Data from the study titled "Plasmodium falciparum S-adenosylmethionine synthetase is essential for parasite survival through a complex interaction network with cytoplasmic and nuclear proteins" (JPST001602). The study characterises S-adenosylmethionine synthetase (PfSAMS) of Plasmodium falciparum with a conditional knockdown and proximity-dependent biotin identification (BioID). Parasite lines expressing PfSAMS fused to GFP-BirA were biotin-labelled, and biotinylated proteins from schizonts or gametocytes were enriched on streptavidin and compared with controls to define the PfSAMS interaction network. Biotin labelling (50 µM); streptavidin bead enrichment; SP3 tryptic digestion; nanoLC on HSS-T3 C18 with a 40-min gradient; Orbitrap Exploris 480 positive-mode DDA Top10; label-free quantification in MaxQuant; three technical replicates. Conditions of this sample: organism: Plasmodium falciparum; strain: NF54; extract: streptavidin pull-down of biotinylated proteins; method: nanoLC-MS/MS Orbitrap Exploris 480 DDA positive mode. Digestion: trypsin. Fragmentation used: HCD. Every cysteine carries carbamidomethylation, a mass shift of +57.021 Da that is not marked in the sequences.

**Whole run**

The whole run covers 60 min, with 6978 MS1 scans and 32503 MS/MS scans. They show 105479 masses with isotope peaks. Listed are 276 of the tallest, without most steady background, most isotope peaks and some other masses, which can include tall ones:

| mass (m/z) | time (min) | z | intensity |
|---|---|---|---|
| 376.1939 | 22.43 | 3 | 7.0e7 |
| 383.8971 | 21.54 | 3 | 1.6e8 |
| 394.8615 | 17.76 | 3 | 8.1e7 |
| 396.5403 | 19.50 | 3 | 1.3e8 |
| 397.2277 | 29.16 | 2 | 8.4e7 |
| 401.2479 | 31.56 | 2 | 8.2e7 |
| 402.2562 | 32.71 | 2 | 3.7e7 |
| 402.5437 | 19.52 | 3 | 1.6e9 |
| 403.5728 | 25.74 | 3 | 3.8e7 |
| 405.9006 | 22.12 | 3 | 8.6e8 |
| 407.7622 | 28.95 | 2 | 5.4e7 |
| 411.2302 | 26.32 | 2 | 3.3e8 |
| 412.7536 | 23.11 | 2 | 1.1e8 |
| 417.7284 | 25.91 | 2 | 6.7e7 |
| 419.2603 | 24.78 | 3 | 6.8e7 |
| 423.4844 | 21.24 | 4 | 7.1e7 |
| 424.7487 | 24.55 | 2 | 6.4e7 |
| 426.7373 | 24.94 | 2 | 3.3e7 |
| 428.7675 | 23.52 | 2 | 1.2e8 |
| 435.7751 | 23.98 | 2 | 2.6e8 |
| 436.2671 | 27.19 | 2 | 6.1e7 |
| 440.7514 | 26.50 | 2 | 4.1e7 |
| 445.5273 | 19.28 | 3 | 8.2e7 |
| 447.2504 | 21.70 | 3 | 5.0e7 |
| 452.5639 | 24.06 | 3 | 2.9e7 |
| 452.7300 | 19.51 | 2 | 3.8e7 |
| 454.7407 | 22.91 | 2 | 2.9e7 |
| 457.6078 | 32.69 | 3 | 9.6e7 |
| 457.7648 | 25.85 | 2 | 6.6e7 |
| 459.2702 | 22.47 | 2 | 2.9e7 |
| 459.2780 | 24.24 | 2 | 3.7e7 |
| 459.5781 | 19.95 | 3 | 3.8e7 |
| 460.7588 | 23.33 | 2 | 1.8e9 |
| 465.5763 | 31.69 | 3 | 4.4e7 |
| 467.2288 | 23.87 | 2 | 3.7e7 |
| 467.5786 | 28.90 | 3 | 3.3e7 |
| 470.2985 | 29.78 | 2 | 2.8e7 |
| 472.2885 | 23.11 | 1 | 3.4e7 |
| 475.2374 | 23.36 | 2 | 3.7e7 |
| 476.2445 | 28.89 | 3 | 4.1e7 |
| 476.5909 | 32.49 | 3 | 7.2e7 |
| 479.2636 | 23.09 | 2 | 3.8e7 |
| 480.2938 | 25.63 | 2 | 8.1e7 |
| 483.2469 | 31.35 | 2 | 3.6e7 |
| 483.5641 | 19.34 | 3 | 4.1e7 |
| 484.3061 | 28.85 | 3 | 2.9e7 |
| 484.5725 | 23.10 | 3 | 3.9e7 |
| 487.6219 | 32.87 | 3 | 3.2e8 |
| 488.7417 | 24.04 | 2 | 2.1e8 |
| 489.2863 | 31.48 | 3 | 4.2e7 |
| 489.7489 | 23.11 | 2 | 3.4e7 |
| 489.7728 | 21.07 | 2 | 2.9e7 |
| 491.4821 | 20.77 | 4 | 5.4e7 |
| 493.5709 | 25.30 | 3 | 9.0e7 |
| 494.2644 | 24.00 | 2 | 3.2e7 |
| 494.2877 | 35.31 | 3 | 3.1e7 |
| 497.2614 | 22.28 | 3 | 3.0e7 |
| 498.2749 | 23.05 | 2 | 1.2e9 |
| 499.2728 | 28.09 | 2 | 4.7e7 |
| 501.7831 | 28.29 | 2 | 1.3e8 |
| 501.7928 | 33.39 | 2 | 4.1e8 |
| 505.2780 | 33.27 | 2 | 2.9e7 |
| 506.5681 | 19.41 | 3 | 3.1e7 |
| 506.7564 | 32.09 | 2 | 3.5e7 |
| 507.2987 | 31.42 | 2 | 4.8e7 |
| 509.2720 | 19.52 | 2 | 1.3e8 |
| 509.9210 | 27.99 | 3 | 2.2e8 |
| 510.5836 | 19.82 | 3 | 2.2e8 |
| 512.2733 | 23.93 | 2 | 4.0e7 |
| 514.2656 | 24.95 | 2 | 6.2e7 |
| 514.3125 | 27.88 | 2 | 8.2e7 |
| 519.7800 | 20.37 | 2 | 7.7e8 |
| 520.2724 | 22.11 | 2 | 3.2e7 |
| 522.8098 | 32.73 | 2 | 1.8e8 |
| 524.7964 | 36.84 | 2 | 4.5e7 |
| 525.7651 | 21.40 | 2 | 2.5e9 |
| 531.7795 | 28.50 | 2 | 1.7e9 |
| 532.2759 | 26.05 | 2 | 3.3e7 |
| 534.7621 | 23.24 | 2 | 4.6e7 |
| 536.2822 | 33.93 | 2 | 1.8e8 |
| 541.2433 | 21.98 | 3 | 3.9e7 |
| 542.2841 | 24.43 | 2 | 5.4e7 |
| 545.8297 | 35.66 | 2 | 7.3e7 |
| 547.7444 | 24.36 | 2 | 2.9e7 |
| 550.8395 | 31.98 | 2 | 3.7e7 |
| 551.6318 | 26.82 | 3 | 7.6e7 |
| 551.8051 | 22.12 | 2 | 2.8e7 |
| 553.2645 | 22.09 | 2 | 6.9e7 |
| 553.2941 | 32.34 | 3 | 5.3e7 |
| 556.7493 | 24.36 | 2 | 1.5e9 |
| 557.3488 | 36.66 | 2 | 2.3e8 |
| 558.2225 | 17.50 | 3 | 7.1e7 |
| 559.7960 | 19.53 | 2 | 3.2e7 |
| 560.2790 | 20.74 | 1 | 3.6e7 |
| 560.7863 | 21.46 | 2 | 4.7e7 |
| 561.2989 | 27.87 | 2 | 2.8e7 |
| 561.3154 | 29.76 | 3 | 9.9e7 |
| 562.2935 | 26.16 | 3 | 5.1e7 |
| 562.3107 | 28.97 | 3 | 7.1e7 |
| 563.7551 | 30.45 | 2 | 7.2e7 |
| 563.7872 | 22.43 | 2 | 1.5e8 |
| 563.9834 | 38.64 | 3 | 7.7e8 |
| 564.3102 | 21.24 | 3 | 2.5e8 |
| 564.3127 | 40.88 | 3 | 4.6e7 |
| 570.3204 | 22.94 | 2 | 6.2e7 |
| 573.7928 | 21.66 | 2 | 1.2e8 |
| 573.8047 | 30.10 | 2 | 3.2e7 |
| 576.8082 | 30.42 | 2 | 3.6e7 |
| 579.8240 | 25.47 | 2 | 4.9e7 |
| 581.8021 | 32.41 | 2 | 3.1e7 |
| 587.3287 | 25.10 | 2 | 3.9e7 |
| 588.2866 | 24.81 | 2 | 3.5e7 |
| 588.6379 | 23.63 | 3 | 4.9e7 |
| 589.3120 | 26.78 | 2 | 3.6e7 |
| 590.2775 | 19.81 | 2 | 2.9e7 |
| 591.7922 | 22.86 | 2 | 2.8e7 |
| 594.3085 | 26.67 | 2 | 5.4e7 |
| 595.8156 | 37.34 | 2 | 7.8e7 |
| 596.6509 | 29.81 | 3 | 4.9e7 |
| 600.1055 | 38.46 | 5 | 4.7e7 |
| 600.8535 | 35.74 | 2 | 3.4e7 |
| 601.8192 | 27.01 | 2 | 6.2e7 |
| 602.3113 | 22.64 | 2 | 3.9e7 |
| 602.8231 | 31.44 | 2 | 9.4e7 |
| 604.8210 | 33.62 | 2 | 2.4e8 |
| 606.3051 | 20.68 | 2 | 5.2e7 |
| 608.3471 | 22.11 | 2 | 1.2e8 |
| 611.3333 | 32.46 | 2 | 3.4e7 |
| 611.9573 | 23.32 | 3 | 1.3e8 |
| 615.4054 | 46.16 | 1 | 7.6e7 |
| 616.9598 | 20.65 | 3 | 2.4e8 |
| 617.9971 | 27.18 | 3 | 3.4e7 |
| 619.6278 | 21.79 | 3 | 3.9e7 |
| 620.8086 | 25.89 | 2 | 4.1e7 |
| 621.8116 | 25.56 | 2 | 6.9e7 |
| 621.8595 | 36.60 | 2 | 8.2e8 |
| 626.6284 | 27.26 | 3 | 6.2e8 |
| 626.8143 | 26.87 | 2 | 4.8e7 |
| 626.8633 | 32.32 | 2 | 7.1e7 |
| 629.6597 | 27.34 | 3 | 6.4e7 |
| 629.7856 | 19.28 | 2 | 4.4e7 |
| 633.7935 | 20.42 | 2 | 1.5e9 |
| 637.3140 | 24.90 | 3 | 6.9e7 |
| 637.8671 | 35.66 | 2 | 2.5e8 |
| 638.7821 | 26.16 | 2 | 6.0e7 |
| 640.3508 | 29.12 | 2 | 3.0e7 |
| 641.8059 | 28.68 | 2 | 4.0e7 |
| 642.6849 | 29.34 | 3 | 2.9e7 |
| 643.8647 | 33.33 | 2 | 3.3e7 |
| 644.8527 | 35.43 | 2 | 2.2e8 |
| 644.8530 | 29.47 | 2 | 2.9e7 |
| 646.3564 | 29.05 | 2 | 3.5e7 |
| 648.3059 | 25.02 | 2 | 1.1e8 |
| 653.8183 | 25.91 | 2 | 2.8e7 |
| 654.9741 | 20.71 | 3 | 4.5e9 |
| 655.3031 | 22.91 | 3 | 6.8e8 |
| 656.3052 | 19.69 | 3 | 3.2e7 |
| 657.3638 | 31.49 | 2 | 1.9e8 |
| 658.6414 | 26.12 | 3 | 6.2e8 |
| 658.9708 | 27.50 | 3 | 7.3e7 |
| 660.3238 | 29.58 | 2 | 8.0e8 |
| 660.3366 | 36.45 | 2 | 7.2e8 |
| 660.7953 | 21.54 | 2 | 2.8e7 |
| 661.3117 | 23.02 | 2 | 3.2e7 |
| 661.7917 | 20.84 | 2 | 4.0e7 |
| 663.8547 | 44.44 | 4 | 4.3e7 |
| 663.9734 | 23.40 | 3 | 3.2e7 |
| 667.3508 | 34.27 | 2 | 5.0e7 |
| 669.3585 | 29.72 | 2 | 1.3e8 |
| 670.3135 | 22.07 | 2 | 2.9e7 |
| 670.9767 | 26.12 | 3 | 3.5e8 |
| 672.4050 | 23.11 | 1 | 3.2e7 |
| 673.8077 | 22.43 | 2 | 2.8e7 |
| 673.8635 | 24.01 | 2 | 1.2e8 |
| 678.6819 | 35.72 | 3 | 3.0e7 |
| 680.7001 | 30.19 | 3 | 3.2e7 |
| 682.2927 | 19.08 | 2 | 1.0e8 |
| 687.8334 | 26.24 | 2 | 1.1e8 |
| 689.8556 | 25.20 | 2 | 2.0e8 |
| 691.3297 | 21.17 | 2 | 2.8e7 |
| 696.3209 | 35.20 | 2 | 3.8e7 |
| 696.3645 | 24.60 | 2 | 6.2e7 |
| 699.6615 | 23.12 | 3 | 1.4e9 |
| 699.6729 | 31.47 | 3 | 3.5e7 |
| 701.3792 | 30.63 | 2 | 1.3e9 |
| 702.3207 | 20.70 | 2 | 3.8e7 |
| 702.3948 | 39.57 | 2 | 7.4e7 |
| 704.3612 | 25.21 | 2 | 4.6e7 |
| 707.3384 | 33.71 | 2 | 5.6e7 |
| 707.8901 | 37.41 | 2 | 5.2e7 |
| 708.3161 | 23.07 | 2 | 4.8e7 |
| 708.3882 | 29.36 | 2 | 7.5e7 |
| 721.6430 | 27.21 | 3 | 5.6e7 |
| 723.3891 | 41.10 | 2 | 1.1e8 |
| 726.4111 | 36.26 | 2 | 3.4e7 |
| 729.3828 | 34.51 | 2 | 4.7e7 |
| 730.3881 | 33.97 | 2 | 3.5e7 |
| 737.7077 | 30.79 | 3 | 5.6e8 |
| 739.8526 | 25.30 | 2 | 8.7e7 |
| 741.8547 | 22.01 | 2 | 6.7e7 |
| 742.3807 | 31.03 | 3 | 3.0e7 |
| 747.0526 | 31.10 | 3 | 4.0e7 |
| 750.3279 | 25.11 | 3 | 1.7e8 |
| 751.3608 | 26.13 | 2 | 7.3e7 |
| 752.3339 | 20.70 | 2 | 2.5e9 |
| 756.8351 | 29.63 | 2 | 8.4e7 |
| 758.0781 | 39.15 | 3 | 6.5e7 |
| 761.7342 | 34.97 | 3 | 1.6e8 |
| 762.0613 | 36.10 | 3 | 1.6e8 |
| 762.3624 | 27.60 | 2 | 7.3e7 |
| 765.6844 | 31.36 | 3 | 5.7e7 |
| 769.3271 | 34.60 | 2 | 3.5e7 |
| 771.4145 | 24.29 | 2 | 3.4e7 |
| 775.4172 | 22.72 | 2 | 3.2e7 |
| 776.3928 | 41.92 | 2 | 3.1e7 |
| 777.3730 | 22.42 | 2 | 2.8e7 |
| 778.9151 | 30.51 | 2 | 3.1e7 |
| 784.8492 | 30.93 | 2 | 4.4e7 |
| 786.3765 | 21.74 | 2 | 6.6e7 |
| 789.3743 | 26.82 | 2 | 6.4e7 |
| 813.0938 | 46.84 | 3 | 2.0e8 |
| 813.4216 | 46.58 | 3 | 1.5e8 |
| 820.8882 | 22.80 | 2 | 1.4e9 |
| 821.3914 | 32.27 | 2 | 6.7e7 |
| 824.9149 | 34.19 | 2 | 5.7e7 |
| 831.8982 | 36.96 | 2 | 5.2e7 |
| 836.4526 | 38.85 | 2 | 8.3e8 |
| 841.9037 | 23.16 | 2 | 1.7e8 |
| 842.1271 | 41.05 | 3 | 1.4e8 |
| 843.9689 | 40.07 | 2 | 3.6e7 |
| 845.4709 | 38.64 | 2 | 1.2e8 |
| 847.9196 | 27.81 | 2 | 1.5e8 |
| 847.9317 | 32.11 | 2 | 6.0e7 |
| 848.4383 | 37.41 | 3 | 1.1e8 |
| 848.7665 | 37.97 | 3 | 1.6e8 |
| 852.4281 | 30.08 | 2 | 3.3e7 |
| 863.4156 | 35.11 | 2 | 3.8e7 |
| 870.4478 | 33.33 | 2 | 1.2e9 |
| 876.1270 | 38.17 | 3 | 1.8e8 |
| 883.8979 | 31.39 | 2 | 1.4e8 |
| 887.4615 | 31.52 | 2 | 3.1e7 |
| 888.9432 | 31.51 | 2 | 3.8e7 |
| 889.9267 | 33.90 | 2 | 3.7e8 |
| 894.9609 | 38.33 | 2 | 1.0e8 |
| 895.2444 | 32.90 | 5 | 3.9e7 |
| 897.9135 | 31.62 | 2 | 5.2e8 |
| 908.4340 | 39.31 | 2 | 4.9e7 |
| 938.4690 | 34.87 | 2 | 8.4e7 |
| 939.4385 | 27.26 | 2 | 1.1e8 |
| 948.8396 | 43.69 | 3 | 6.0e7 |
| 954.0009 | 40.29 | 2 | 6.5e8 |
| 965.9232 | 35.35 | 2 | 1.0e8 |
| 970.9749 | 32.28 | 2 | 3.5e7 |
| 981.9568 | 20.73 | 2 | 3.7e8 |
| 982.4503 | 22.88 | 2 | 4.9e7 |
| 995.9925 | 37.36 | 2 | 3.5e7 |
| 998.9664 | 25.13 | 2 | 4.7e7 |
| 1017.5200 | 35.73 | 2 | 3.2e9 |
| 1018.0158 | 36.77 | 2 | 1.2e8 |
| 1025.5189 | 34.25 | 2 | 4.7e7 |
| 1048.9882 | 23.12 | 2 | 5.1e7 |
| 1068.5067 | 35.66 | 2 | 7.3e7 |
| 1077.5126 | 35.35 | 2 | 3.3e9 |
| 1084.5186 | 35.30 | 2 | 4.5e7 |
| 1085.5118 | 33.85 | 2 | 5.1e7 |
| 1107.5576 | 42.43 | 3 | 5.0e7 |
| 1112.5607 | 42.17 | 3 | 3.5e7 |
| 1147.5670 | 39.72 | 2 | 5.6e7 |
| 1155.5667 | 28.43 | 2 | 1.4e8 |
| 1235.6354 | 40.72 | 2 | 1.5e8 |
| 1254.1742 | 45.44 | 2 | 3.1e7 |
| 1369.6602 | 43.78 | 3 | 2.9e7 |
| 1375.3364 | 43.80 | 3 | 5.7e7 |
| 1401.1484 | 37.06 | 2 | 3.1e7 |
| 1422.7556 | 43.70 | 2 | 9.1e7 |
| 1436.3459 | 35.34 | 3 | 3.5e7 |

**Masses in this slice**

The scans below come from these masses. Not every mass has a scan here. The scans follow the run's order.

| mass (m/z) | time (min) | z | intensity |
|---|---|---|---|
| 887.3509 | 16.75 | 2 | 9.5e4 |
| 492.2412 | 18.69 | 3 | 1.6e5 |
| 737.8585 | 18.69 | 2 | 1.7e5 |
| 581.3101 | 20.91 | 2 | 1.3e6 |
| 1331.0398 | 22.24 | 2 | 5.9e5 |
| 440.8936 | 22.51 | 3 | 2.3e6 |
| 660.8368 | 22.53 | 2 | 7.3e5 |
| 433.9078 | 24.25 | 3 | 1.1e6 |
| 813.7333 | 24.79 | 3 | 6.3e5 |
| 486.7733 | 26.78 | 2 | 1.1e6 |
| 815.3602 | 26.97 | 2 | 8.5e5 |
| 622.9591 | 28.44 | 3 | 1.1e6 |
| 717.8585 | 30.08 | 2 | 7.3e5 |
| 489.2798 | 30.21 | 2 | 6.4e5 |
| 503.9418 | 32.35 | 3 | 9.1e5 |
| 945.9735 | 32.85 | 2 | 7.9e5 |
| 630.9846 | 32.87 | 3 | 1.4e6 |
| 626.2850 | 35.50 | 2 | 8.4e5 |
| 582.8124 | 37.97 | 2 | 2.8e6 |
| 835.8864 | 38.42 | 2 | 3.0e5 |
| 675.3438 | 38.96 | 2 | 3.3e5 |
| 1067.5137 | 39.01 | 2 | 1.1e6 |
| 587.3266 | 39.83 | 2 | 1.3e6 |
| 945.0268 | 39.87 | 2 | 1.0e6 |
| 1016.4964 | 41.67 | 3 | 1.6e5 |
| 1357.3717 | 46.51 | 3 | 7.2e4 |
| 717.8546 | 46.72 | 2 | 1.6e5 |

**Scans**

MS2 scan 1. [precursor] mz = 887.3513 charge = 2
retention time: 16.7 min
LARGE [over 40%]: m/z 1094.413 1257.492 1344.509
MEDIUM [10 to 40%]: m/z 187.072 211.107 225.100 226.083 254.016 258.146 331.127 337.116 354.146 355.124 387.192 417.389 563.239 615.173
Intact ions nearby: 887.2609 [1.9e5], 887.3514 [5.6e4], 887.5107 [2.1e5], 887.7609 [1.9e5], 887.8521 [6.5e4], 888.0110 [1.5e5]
Fragment assignments:
187.072  b2
226.083  b3-H2O
331.127  b4
563.239  y4
1094.413  y9
1257.492  y10
1344.509  y11
Best match: GEGSVSYGDNNMCNNR (confidence 90%)

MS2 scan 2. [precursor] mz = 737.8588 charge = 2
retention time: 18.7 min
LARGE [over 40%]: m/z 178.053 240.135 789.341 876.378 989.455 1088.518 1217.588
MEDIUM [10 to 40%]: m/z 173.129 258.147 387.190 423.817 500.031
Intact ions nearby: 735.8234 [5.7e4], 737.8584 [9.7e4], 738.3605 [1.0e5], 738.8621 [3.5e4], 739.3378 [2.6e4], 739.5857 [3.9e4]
Fragment assignments:
240.135  b2-H2O
258.147  b2
387.190  b3
789.341  y6
876.378  y7
989.455  y8
1088.518  y9
1217.588  y10
Best match: EKEVISSNDYYK (confidence 90%)

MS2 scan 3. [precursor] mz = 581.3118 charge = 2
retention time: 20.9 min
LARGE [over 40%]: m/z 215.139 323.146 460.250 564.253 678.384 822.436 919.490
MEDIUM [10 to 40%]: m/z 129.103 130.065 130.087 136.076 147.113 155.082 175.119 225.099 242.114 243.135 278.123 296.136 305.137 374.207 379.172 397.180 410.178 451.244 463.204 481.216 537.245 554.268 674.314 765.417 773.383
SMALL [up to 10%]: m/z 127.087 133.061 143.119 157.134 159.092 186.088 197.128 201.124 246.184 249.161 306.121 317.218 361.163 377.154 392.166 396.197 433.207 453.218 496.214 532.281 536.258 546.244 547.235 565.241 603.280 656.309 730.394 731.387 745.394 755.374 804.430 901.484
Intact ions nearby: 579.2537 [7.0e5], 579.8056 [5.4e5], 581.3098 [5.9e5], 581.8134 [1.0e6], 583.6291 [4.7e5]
Fragment assignments:
127.087  int PG-CO
129.103  y1-H2O
130.087  y1-NH3
136.076  immonium Y
147.113  y1
155.082  int PG
215.139  a2
242.114  int PGS
243.135  b2
246.184  y2
317.218  y3
374.207  y7-H2O 2+
433.207  int PTYA
451.244  y9-H2O 2+
460.250  y9 2+
532.281  int PTYAV
603.280  int PGSPTY
678.384  y6
765.417  y7
804.430  y8-H2O
822.436  y8
901.484  y9-H2O
919.490  y9
Best match: LEPGSPTYAVK (confidence 99%)

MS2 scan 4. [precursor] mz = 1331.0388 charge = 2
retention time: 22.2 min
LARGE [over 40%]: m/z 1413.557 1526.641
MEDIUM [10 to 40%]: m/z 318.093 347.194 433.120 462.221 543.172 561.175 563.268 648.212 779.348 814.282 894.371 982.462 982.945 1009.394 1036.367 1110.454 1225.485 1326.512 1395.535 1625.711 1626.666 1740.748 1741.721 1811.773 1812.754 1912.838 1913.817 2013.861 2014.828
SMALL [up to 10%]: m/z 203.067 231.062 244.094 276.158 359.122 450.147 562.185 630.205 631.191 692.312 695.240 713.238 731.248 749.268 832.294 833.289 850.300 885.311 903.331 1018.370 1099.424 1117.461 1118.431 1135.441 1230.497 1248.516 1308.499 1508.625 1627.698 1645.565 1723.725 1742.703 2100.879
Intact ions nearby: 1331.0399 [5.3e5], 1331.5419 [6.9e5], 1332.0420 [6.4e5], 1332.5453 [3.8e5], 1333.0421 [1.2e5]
Fragment assignments:
203.067  b2
231.062  int DD
244.094  int DQ
276.158  y2
318.093  b3
347.194  y3
359.122  int DDQ
433.120  b4
462.221  y4
543.172  b5-H2O
561.175  b5
563.268  y5
630.205  b6-H2O
631.191  b6-NH3
648.212  b6
692.312  y6
731.248  b7-H2O
749.268  b7
779.348  y7
832.294  b8-H2O
833.289  b8-NH3
850.300  b8
894.371  y8
903.331  b9-H2O
1009.394  y9
1018.370  b10-H2O
1036.367  b10
1110.454  y10
1118.431  b11-NH3
1135.441  b11
1225.485  y11
1230.497  b12-H2O
1248.516  b12
1308.499  y12-H2O
1326.512  y12
1395.535  y13-H2O
1413.557  y13
1508.625  y14-H2O
1526.641  y14
1625.711  y15
1723.725  y16-NH3
1740.748  y16
1811.773  y17
1912.838  y18
2013.861  y19
2100.879  y20
Best match: SDDDQSTTADVLSTDTDDSETDAEK (confidence 99%)

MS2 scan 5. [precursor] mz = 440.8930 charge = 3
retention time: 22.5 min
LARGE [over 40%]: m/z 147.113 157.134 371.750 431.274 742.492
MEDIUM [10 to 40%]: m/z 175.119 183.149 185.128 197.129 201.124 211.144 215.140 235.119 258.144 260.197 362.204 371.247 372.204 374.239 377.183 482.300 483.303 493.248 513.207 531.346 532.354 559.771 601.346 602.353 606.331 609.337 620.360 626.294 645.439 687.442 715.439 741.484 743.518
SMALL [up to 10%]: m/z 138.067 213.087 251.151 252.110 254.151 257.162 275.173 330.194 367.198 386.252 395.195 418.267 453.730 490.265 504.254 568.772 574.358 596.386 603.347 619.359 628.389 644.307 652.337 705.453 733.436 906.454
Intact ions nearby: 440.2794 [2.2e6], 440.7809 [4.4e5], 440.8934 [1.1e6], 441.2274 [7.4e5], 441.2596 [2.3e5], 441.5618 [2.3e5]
Fragment assignments:
147.113  y1
157.134  a2
185.128  b2
257.162  y2-H2O
258.144  y2-NH3
275.173  y2
362.204  y3
372.204  y6 2+
453.730  y7 2+
493.248  y4
504.254  y8 2+
559.771  y9-H2O 2+
568.772  y9 2+
606.331  y5
906.454  y7
Best match: ALETYHLMSQK (confidence 99%)

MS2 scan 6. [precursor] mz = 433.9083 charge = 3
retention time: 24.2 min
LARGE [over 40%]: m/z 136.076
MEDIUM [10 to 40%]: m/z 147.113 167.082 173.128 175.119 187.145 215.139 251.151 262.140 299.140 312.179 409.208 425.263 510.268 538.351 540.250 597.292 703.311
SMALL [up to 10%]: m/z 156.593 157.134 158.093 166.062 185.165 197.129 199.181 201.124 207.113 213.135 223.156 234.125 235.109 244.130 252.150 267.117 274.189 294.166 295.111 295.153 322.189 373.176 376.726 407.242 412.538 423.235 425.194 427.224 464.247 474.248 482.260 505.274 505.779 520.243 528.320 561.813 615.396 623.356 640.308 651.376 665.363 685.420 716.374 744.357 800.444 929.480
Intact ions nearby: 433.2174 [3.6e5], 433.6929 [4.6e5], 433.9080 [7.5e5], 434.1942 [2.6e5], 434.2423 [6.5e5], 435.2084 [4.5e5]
Fragment assignments:
156.593  y2 2+
158.093  y1-NH3
175.119  y1
213.135  y3 2+
215.139  a2
294.166  y2-H2O
295.153  y2-NH3
312.179  y2
373.176  b6-NH3 2+
425.263  y3
482.260  b4-H2O
520.243  int KEDF
538.351  y4
597.292  b5-H2O
685.420  y5
744.357  b6-H2O
800.444  y6
929.480  y7
Best match: EIKEDFLIHR (confidence 99%)

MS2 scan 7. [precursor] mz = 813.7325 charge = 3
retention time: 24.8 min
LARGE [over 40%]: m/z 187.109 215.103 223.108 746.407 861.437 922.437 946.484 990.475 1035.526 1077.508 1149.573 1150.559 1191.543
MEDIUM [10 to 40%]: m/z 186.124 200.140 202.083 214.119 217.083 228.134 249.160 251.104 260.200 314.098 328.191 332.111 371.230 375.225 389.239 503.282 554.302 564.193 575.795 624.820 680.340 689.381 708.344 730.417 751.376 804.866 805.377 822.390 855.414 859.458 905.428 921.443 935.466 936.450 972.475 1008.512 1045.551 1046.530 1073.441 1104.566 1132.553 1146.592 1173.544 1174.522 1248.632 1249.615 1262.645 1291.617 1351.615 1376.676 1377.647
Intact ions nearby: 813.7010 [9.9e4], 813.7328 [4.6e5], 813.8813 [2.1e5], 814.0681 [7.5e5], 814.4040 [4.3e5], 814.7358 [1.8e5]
Fragment assignments:
186.124  int NV-CO
187.109  a2
200.140  int NI-CO
202.083  int NS
214.119  int NV
215.103  b2
217.083  int SE
228.134  int NI
260.200  y2
314.098  int SEN(deam)-H2O
328.191  b3
332.111  int SEN(deam)
371.230  y3-H2O
389.239  y3
624.820  b12 2+
680.340  b6
689.381  y6
746.407  y7
751.376  b7
861.437  y8
905.428  b9-NH3
922.437  b9
972.475  y9-H2O
990.475  y9
1035.526  b10
1077.508  y10
1132.553  b11-NH3
1149.573  b11
1173.544  y11-H2O
1174.522  y11-NH3
1191.543  y11
1248.632  b12
Best match: DVITNHAGNINVNSEN(deam)GSNVEIK (confidence 99%)

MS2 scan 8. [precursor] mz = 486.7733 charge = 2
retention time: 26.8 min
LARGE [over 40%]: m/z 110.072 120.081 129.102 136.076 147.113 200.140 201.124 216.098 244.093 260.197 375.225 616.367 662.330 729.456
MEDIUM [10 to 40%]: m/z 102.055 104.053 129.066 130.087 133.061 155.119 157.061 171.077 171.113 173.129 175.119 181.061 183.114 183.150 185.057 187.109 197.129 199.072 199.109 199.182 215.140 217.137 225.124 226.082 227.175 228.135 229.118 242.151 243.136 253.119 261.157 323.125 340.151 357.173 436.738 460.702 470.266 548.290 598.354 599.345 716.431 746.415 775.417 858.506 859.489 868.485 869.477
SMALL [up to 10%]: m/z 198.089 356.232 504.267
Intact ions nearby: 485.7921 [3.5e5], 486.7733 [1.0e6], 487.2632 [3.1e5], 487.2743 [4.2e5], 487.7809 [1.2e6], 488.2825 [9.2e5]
Fragment assignments:
102.055  immonium E
129.102  y1-H2O
130.087  y1-NH3
147.113  y1
216.098  a2
226.082  b2-H2O
244.093  b2
260.197  y2
340.151  b3-NH3
375.225  y3
598.354  y5-H2O
599.345  y5-NH3
616.367  y5
729.456  y6
Best match: NELQIDLK (confidence 99%)

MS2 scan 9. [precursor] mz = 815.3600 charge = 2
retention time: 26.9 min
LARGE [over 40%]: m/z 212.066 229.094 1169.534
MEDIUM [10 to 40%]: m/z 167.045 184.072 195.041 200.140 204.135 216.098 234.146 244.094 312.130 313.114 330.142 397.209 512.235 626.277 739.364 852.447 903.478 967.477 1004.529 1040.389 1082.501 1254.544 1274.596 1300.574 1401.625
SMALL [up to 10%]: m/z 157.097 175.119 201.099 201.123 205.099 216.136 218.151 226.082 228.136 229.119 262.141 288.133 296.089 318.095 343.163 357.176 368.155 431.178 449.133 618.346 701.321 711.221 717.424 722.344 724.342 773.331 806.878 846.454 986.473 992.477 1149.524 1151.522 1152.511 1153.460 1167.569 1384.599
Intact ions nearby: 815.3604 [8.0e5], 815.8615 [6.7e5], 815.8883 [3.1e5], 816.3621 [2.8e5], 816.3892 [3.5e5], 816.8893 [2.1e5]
Fragment assignments:
200.140  int LN-CO
201.099  a2
201.123  int DI-CO
212.066  b2-NH3
216.098  int NT
216.136  y2-H2O
228.136  int LN
229.094  b2
229.119  int DI
234.146  y2
312.130  b3-H2O
313.114  b3-NH3
318.095  int SDD
330.142  b3
343.163  int LND
397.209  y3
431.178  int SDDI
449.133  int MSDD
512.235  y4
626.277  y5
701.321  y12 2+
722.344  y6-NH3
739.364  y6
852.447  y7
967.477  y8
1082.501  y9
1151.522  y10-H2O
1152.511  y10-NH3
1169.534  y10
1300.574  y11
1384.599  y12-NH3
1401.625  y12
Best match: NNTMSDDILNDYSK (confidence 99%)

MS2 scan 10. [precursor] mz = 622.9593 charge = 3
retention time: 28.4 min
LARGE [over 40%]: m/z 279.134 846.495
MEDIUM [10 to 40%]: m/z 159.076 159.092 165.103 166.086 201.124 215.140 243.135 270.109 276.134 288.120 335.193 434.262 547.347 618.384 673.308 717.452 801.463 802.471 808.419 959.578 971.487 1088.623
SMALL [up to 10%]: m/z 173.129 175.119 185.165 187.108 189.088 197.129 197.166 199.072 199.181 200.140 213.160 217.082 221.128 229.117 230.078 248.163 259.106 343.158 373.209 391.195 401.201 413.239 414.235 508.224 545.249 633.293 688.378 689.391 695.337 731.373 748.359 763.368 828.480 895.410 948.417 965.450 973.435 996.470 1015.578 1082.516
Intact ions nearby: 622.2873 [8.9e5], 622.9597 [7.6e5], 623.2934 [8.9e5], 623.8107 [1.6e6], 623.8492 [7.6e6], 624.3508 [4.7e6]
Fragment assignments:
159.092  immonium W
166.086  y1
276.134  y3-H2O
545.249  y6
673.308  y8
731.373  b6
973.435  y11
Best match: KIICDTYGGWGAHGGGAF (confidence 75%)

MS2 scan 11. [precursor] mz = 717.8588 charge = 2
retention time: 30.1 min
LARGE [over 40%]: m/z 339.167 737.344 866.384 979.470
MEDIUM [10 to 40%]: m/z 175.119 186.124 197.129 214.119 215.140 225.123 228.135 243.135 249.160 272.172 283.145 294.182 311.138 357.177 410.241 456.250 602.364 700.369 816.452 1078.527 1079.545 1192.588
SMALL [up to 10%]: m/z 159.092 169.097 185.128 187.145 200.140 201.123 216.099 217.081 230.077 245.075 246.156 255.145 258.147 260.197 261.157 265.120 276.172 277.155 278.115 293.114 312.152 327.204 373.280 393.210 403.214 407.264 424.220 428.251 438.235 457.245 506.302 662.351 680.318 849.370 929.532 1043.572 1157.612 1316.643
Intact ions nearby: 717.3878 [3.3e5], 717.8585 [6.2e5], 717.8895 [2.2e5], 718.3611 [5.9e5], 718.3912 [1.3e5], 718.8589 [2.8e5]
Fragment assignments:
175.119  y1
186.124  int NV-CO
200.140  int LN-CO
214.119  int NV
215.140  a2
225.123  b2-H2O
228.135  int LN
243.135  b2
255.145  y2-NH3
272.172  y2
278.115  int NY
327.204  int LNV
339.167  b3-H2O
357.177  b3
403.214  y3
428.251  a4
438.235  b4-H2O
456.250  b4
680.318  y5
737.344  y6
849.370  y7-NH3
866.384  y7
979.470  y8
1078.527  y9
1192.588  y10
Best match: ELNVIEGNYMPR (confidence 99%)

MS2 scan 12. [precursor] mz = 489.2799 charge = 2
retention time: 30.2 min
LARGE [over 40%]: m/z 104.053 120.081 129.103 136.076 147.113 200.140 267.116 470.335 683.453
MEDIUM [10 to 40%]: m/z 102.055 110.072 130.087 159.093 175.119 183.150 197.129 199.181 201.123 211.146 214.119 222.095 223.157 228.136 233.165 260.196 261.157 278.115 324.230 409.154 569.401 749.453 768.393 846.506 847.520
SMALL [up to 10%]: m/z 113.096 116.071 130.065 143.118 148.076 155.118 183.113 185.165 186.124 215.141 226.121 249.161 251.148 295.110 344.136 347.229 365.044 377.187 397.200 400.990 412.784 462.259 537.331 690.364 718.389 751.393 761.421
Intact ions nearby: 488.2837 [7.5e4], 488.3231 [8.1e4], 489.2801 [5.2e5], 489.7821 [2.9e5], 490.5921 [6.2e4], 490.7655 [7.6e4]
Fragment assignments:
104.053  immonium M
129.103  y1-H2O
130.087  y1-NH3
136.076  immonium Y
147.113  y1
183.150  int PL-CO
186.124  int NV-CO
197.129  int VP
211.146  int PL
214.119  int NV
260.196  y2
267.116  a2
278.115  int YN
295.110  b2
324.230  int PLI
409.154  b3
470.335  y4
569.401  y5
683.453  y6
846.506  y7
Best match: MYNVPLIK (confidence 99%)

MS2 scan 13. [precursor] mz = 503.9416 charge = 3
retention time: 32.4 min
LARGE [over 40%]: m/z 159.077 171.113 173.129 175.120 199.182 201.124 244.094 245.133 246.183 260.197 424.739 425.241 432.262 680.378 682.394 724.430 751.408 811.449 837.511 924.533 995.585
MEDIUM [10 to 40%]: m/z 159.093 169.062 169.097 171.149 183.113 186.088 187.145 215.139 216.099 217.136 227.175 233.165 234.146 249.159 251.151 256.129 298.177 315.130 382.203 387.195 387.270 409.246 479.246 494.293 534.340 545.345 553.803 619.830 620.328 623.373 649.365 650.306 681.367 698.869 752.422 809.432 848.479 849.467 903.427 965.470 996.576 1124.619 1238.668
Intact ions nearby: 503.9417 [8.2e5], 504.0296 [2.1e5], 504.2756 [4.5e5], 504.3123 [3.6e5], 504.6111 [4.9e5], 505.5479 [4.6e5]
Fragment assignments:
159.093  immonium W
173.129  a2
183.113  b2-H2O
201.124  b2
246.183  y2
315.130  int ANE
432.262  y3
545.345  y4
553.803  y9-H2O 2+
619.830  y10 2+
620.328  y10 2+ isotope
681.367  b7-H2O
682.394  y5
698.869  y12 2+
811.449  y6
924.533  y7
965.470  b9
995.585  y8
1124.619  y9
1238.668  y10
Best match: ISANEALEHIWVK (confidence 99%)

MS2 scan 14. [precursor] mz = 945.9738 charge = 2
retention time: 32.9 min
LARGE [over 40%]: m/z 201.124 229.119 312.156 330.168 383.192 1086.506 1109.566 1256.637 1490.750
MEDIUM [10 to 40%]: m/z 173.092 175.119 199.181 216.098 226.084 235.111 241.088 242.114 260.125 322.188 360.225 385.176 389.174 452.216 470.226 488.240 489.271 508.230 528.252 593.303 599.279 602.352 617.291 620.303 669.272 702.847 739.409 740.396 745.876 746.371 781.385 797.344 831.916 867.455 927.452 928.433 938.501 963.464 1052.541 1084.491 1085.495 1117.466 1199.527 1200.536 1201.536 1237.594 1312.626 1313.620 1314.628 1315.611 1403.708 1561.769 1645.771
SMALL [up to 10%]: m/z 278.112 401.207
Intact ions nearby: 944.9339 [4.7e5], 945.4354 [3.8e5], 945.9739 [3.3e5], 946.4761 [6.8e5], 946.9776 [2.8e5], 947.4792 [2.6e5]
Fragment assignments:
173.092  int TA
201.124  a2
229.119  b2
242.114  int TAS-H2O
260.125  int TAS
312.156  b3-H2O
330.168  b3
360.225  y3
383.192  b4-H2O
401.207  b4
470.226  b5-H2O
488.240  b5
489.271  y4
602.352  y5
617.291  b6-H2O
620.303  y11-NH3 2+
739.409  y6
745.876  y13 2+
746.371  y13 2+ isotope
781.385  y14 2+
831.916  y15 2+
867.455  y7
938.501  y8
1052.541  y9
1109.566  y10
1256.637  y11
1403.708  y12
1490.750  y13
1561.769  y14
1645.771  b15
Best match: DLTASFFGNAQHIENVK (confidence 99%)

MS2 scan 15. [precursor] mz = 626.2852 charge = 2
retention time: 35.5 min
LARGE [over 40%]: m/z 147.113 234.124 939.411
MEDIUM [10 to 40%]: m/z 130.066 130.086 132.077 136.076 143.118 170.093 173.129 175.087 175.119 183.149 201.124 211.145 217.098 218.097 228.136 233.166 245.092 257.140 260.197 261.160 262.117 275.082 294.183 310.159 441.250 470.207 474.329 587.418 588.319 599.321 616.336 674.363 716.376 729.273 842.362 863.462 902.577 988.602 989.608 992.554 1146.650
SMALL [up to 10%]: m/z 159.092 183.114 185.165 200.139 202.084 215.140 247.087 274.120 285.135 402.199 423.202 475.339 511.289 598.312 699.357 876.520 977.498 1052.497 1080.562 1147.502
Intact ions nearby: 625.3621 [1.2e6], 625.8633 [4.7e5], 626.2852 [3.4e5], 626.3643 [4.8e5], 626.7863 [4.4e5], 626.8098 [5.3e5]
Fragment assignments:
130.086  y1-NH3
147.113  y1
247.087  a2
275.082  b2
294.183  y2
423.202  int FQF
441.250  y3
588.319  y4
699.357  y5-NH3
716.376  y5
977.498  y7
Best match: NCNFQFFFK (confidence 99%)

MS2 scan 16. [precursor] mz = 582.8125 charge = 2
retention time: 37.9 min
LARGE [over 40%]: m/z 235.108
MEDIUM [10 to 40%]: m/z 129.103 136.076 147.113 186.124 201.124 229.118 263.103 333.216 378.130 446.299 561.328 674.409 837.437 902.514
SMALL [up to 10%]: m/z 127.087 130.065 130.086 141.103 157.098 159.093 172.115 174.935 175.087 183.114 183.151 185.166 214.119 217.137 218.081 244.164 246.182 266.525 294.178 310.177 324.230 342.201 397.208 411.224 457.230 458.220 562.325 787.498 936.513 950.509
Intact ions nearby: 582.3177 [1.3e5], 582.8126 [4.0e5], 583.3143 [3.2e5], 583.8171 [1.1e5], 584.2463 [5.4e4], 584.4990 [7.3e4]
Fragment assignments:
129.103  y1-H2O
130.086  y1-NH3
147.113  y1
183.114  int IS-H2O
201.124  int IS
229.118  int DI
235.108  a2
246.182  y2
263.103  b2
333.216  y3
342.201  int DII
378.130  b3
446.299  y4
457.230  int DIID
561.328  y5
674.409  y6
787.498  y7
902.514  y8
Best match: DFDIIDISVK (confidence 99%)

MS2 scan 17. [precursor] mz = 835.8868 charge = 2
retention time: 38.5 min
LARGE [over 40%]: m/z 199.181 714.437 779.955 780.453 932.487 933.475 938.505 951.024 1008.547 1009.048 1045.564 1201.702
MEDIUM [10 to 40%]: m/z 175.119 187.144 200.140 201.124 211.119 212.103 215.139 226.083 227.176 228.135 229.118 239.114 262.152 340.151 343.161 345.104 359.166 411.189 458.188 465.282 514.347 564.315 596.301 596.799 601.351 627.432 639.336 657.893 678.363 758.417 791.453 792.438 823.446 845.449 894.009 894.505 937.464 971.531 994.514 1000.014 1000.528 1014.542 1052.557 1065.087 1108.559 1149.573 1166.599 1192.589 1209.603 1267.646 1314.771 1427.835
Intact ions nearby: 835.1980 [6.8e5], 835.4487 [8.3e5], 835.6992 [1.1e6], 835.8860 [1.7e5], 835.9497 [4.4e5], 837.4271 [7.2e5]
Fragment assignments:
175.119  y1
226.083  b2-H2O
564.315  y4
678.363  y5
791.453  y6
938.505  y7
1052.557  y8
1149.573  y9-NH3
1166.599  y9
1267.646  y10
Best match: ENCTNNFLNFLER (confidence 90%)

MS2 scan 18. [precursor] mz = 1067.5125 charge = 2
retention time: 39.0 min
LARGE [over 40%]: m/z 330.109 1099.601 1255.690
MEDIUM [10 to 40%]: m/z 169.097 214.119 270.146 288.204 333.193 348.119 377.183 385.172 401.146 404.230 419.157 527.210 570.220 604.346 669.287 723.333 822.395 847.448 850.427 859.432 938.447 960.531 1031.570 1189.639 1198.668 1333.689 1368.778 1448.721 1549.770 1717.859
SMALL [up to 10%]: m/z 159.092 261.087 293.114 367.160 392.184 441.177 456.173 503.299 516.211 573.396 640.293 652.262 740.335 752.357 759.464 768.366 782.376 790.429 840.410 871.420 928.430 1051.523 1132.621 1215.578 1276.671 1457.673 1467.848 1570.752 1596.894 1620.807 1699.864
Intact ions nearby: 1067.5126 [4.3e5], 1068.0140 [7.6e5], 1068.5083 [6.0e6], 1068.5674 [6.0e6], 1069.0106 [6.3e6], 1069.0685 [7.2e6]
Fragment assignments:
159.092  immonium W
288.204  y2
752.357  y6
938.447  y7
1051.523  y8
1457.673  y11
1570.752  y12
Best match: ITDAYLDQYLWYEGDLR (confidence 90%)

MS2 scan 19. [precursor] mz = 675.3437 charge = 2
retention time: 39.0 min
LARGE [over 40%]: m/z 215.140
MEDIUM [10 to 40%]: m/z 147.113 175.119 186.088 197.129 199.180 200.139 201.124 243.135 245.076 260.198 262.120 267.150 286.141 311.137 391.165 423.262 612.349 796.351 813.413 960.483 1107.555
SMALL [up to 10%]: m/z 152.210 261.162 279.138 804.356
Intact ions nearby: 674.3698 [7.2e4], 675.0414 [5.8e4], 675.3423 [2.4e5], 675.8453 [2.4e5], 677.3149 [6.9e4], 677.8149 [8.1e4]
Fragment assignments:
147.113  y1
215.140  a2
243.135  b2
260.198  y2
261.162  int IF
262.120  int FN
311.137  int FY
391.165  int FNE
423.262  y3
813.413  y6
960.483  y7
1107.555  y8
Best match: EIFFNEFYLK (confidence 99%)

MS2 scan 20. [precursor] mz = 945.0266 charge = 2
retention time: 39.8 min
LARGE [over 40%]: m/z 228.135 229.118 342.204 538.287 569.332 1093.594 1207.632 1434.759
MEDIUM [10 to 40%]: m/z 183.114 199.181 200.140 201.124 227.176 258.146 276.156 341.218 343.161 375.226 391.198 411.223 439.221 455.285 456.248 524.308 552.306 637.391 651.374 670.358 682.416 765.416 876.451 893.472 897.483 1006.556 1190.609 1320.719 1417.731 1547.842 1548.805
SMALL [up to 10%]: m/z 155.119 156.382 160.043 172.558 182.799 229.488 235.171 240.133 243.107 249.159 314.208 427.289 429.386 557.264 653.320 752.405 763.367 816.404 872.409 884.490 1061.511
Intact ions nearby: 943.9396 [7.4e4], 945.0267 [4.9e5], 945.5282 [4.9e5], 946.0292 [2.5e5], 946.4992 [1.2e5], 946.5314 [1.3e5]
Fragment assignments:
199.181  int IL-CO
200.140  int LN-CO
201.124  a2
227.176  int IL
228.135  int LN
229.118  b2
243.107  int QN
258.146  y2-H2O
276.156  y2
314.208  a3
341.218  int ILN
342.204  b3
375.226  y3
391.198  int NIY
455.285  b4
456.248  int DILN
538.287  y4
552.306  b5-NH3
569.332  b5
651.374  y5
682.416  b6
765.416  y6
876.451  y7-NH3
893.472  y7
1006.556  y8
1093.594  y9
1190.609  y10-NH3
1207.632  y10
1320.719  y11
1417.731  y12-NH3
1434.759  y12
1547.842  y13
Best match: IDILNINSIQNIYVEK (confidence 99%)

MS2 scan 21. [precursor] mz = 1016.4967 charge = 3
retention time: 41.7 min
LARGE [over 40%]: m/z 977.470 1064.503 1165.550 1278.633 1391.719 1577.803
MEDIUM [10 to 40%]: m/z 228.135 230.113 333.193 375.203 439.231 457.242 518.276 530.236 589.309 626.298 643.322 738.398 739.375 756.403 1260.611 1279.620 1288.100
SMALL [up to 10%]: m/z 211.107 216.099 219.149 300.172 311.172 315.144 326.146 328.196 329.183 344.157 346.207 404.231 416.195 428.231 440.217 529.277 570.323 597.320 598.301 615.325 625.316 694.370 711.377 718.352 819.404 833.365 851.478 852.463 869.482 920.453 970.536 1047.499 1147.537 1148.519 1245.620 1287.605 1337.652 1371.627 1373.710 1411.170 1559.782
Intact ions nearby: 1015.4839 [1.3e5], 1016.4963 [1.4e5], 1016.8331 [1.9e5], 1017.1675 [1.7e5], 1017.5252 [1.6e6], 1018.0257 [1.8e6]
Fragment assignments:
211.107  b2-NH3
228.135  b2
375.203  b3
457.242  b4-NH3
819.404  b7-H2O
1047.499  b9-NH3
1147.537  b19-NH3 2+
1287.605  y21 2+
1288.100  y21 2+ isotope
Best match: NLFVSFENIEELNKFNENEENSFIK (confidence 60%)

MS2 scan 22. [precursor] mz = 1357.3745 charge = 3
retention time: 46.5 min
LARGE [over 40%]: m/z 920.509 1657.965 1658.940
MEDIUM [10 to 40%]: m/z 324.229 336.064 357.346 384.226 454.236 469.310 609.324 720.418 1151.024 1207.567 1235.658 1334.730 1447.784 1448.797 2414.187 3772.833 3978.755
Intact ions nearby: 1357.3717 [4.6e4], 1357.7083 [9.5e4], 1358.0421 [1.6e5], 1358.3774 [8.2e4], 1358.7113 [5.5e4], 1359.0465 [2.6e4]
Fragment assignments:
324.229  int IPI
384.226  int GINV
609.324  y5
920.509  y8
1235.658  y11
1334.730  y12
1447.784  y13
1448.797  y13 isotope
1657.965  y15
Best match: IGINVNLDDTSGIHTIYDDENIPIIVDSIPITYIGEK (confidence 60%)

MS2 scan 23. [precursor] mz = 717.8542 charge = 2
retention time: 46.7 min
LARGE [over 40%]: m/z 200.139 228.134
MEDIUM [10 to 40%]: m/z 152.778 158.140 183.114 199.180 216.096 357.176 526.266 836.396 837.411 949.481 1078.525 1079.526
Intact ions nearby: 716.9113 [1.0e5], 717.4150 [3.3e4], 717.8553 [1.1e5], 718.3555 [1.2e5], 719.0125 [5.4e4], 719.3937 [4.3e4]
Fragment assignments:
200.139  a2
228.134  b2
357.176  b3
526.266  y4
836.396  y6
949.481  y7
1078.525  y8
1079.526  y8 isotope
Best match: NLEELFYMFTK (confidence 99%)

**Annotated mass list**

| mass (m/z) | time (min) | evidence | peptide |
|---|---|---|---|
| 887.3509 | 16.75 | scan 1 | GEGSVSYGDNNMCNNR |
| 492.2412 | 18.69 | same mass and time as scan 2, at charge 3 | EKEVISSNDYYK |
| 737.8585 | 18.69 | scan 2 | EKEVISSNDYYK |
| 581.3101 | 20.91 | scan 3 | LEPGSPTYAVK |
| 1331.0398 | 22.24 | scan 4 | SDDDQSTTADVLSTDTDDSETDAEK |
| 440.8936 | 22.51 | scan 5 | ALETYHLMSQK |
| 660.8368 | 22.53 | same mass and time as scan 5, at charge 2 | ALETYHLMSQK |
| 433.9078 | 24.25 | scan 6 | EIKEDFLIHR |
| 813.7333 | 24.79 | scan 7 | DVITNHAGNINVNSEN(deam)GSNVEIK |
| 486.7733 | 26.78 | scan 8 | NELQIDLK |
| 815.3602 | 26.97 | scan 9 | NNTMSDDILNDYSK |
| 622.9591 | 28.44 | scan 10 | KIICDTYGGWGAHGGGAF (uncertain) |
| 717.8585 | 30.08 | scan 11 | ELNVIEGNYMPR |
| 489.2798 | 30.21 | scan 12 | MYNVPLIK |
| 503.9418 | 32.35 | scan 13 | ISANEALEHIWVK |
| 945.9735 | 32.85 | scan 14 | DLTASFFGNAQHIENVK |
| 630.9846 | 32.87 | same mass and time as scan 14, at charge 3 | DLTASFFGNAQHIENVK |
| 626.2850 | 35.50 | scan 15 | NCNFQFFFK |
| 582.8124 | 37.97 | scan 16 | DFDIIDISVK |
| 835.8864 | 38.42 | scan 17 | ENCTNNFLNFLER |
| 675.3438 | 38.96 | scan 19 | EIFFNEFYLK |
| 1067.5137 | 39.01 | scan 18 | ITDAYLDQYLWYEGDLR |
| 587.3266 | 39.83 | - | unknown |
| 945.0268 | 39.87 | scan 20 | IDILNINSIQNIYVEK |
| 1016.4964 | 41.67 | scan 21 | NLFVSFENIEELNKFNENEENSFIK (uncertain) |
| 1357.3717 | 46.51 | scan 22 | IGINVNLDDTSGIHTIYDDENIPIIVDSIPITYIGEK (uncertain) |
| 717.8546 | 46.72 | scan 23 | NLEELFYMFTK |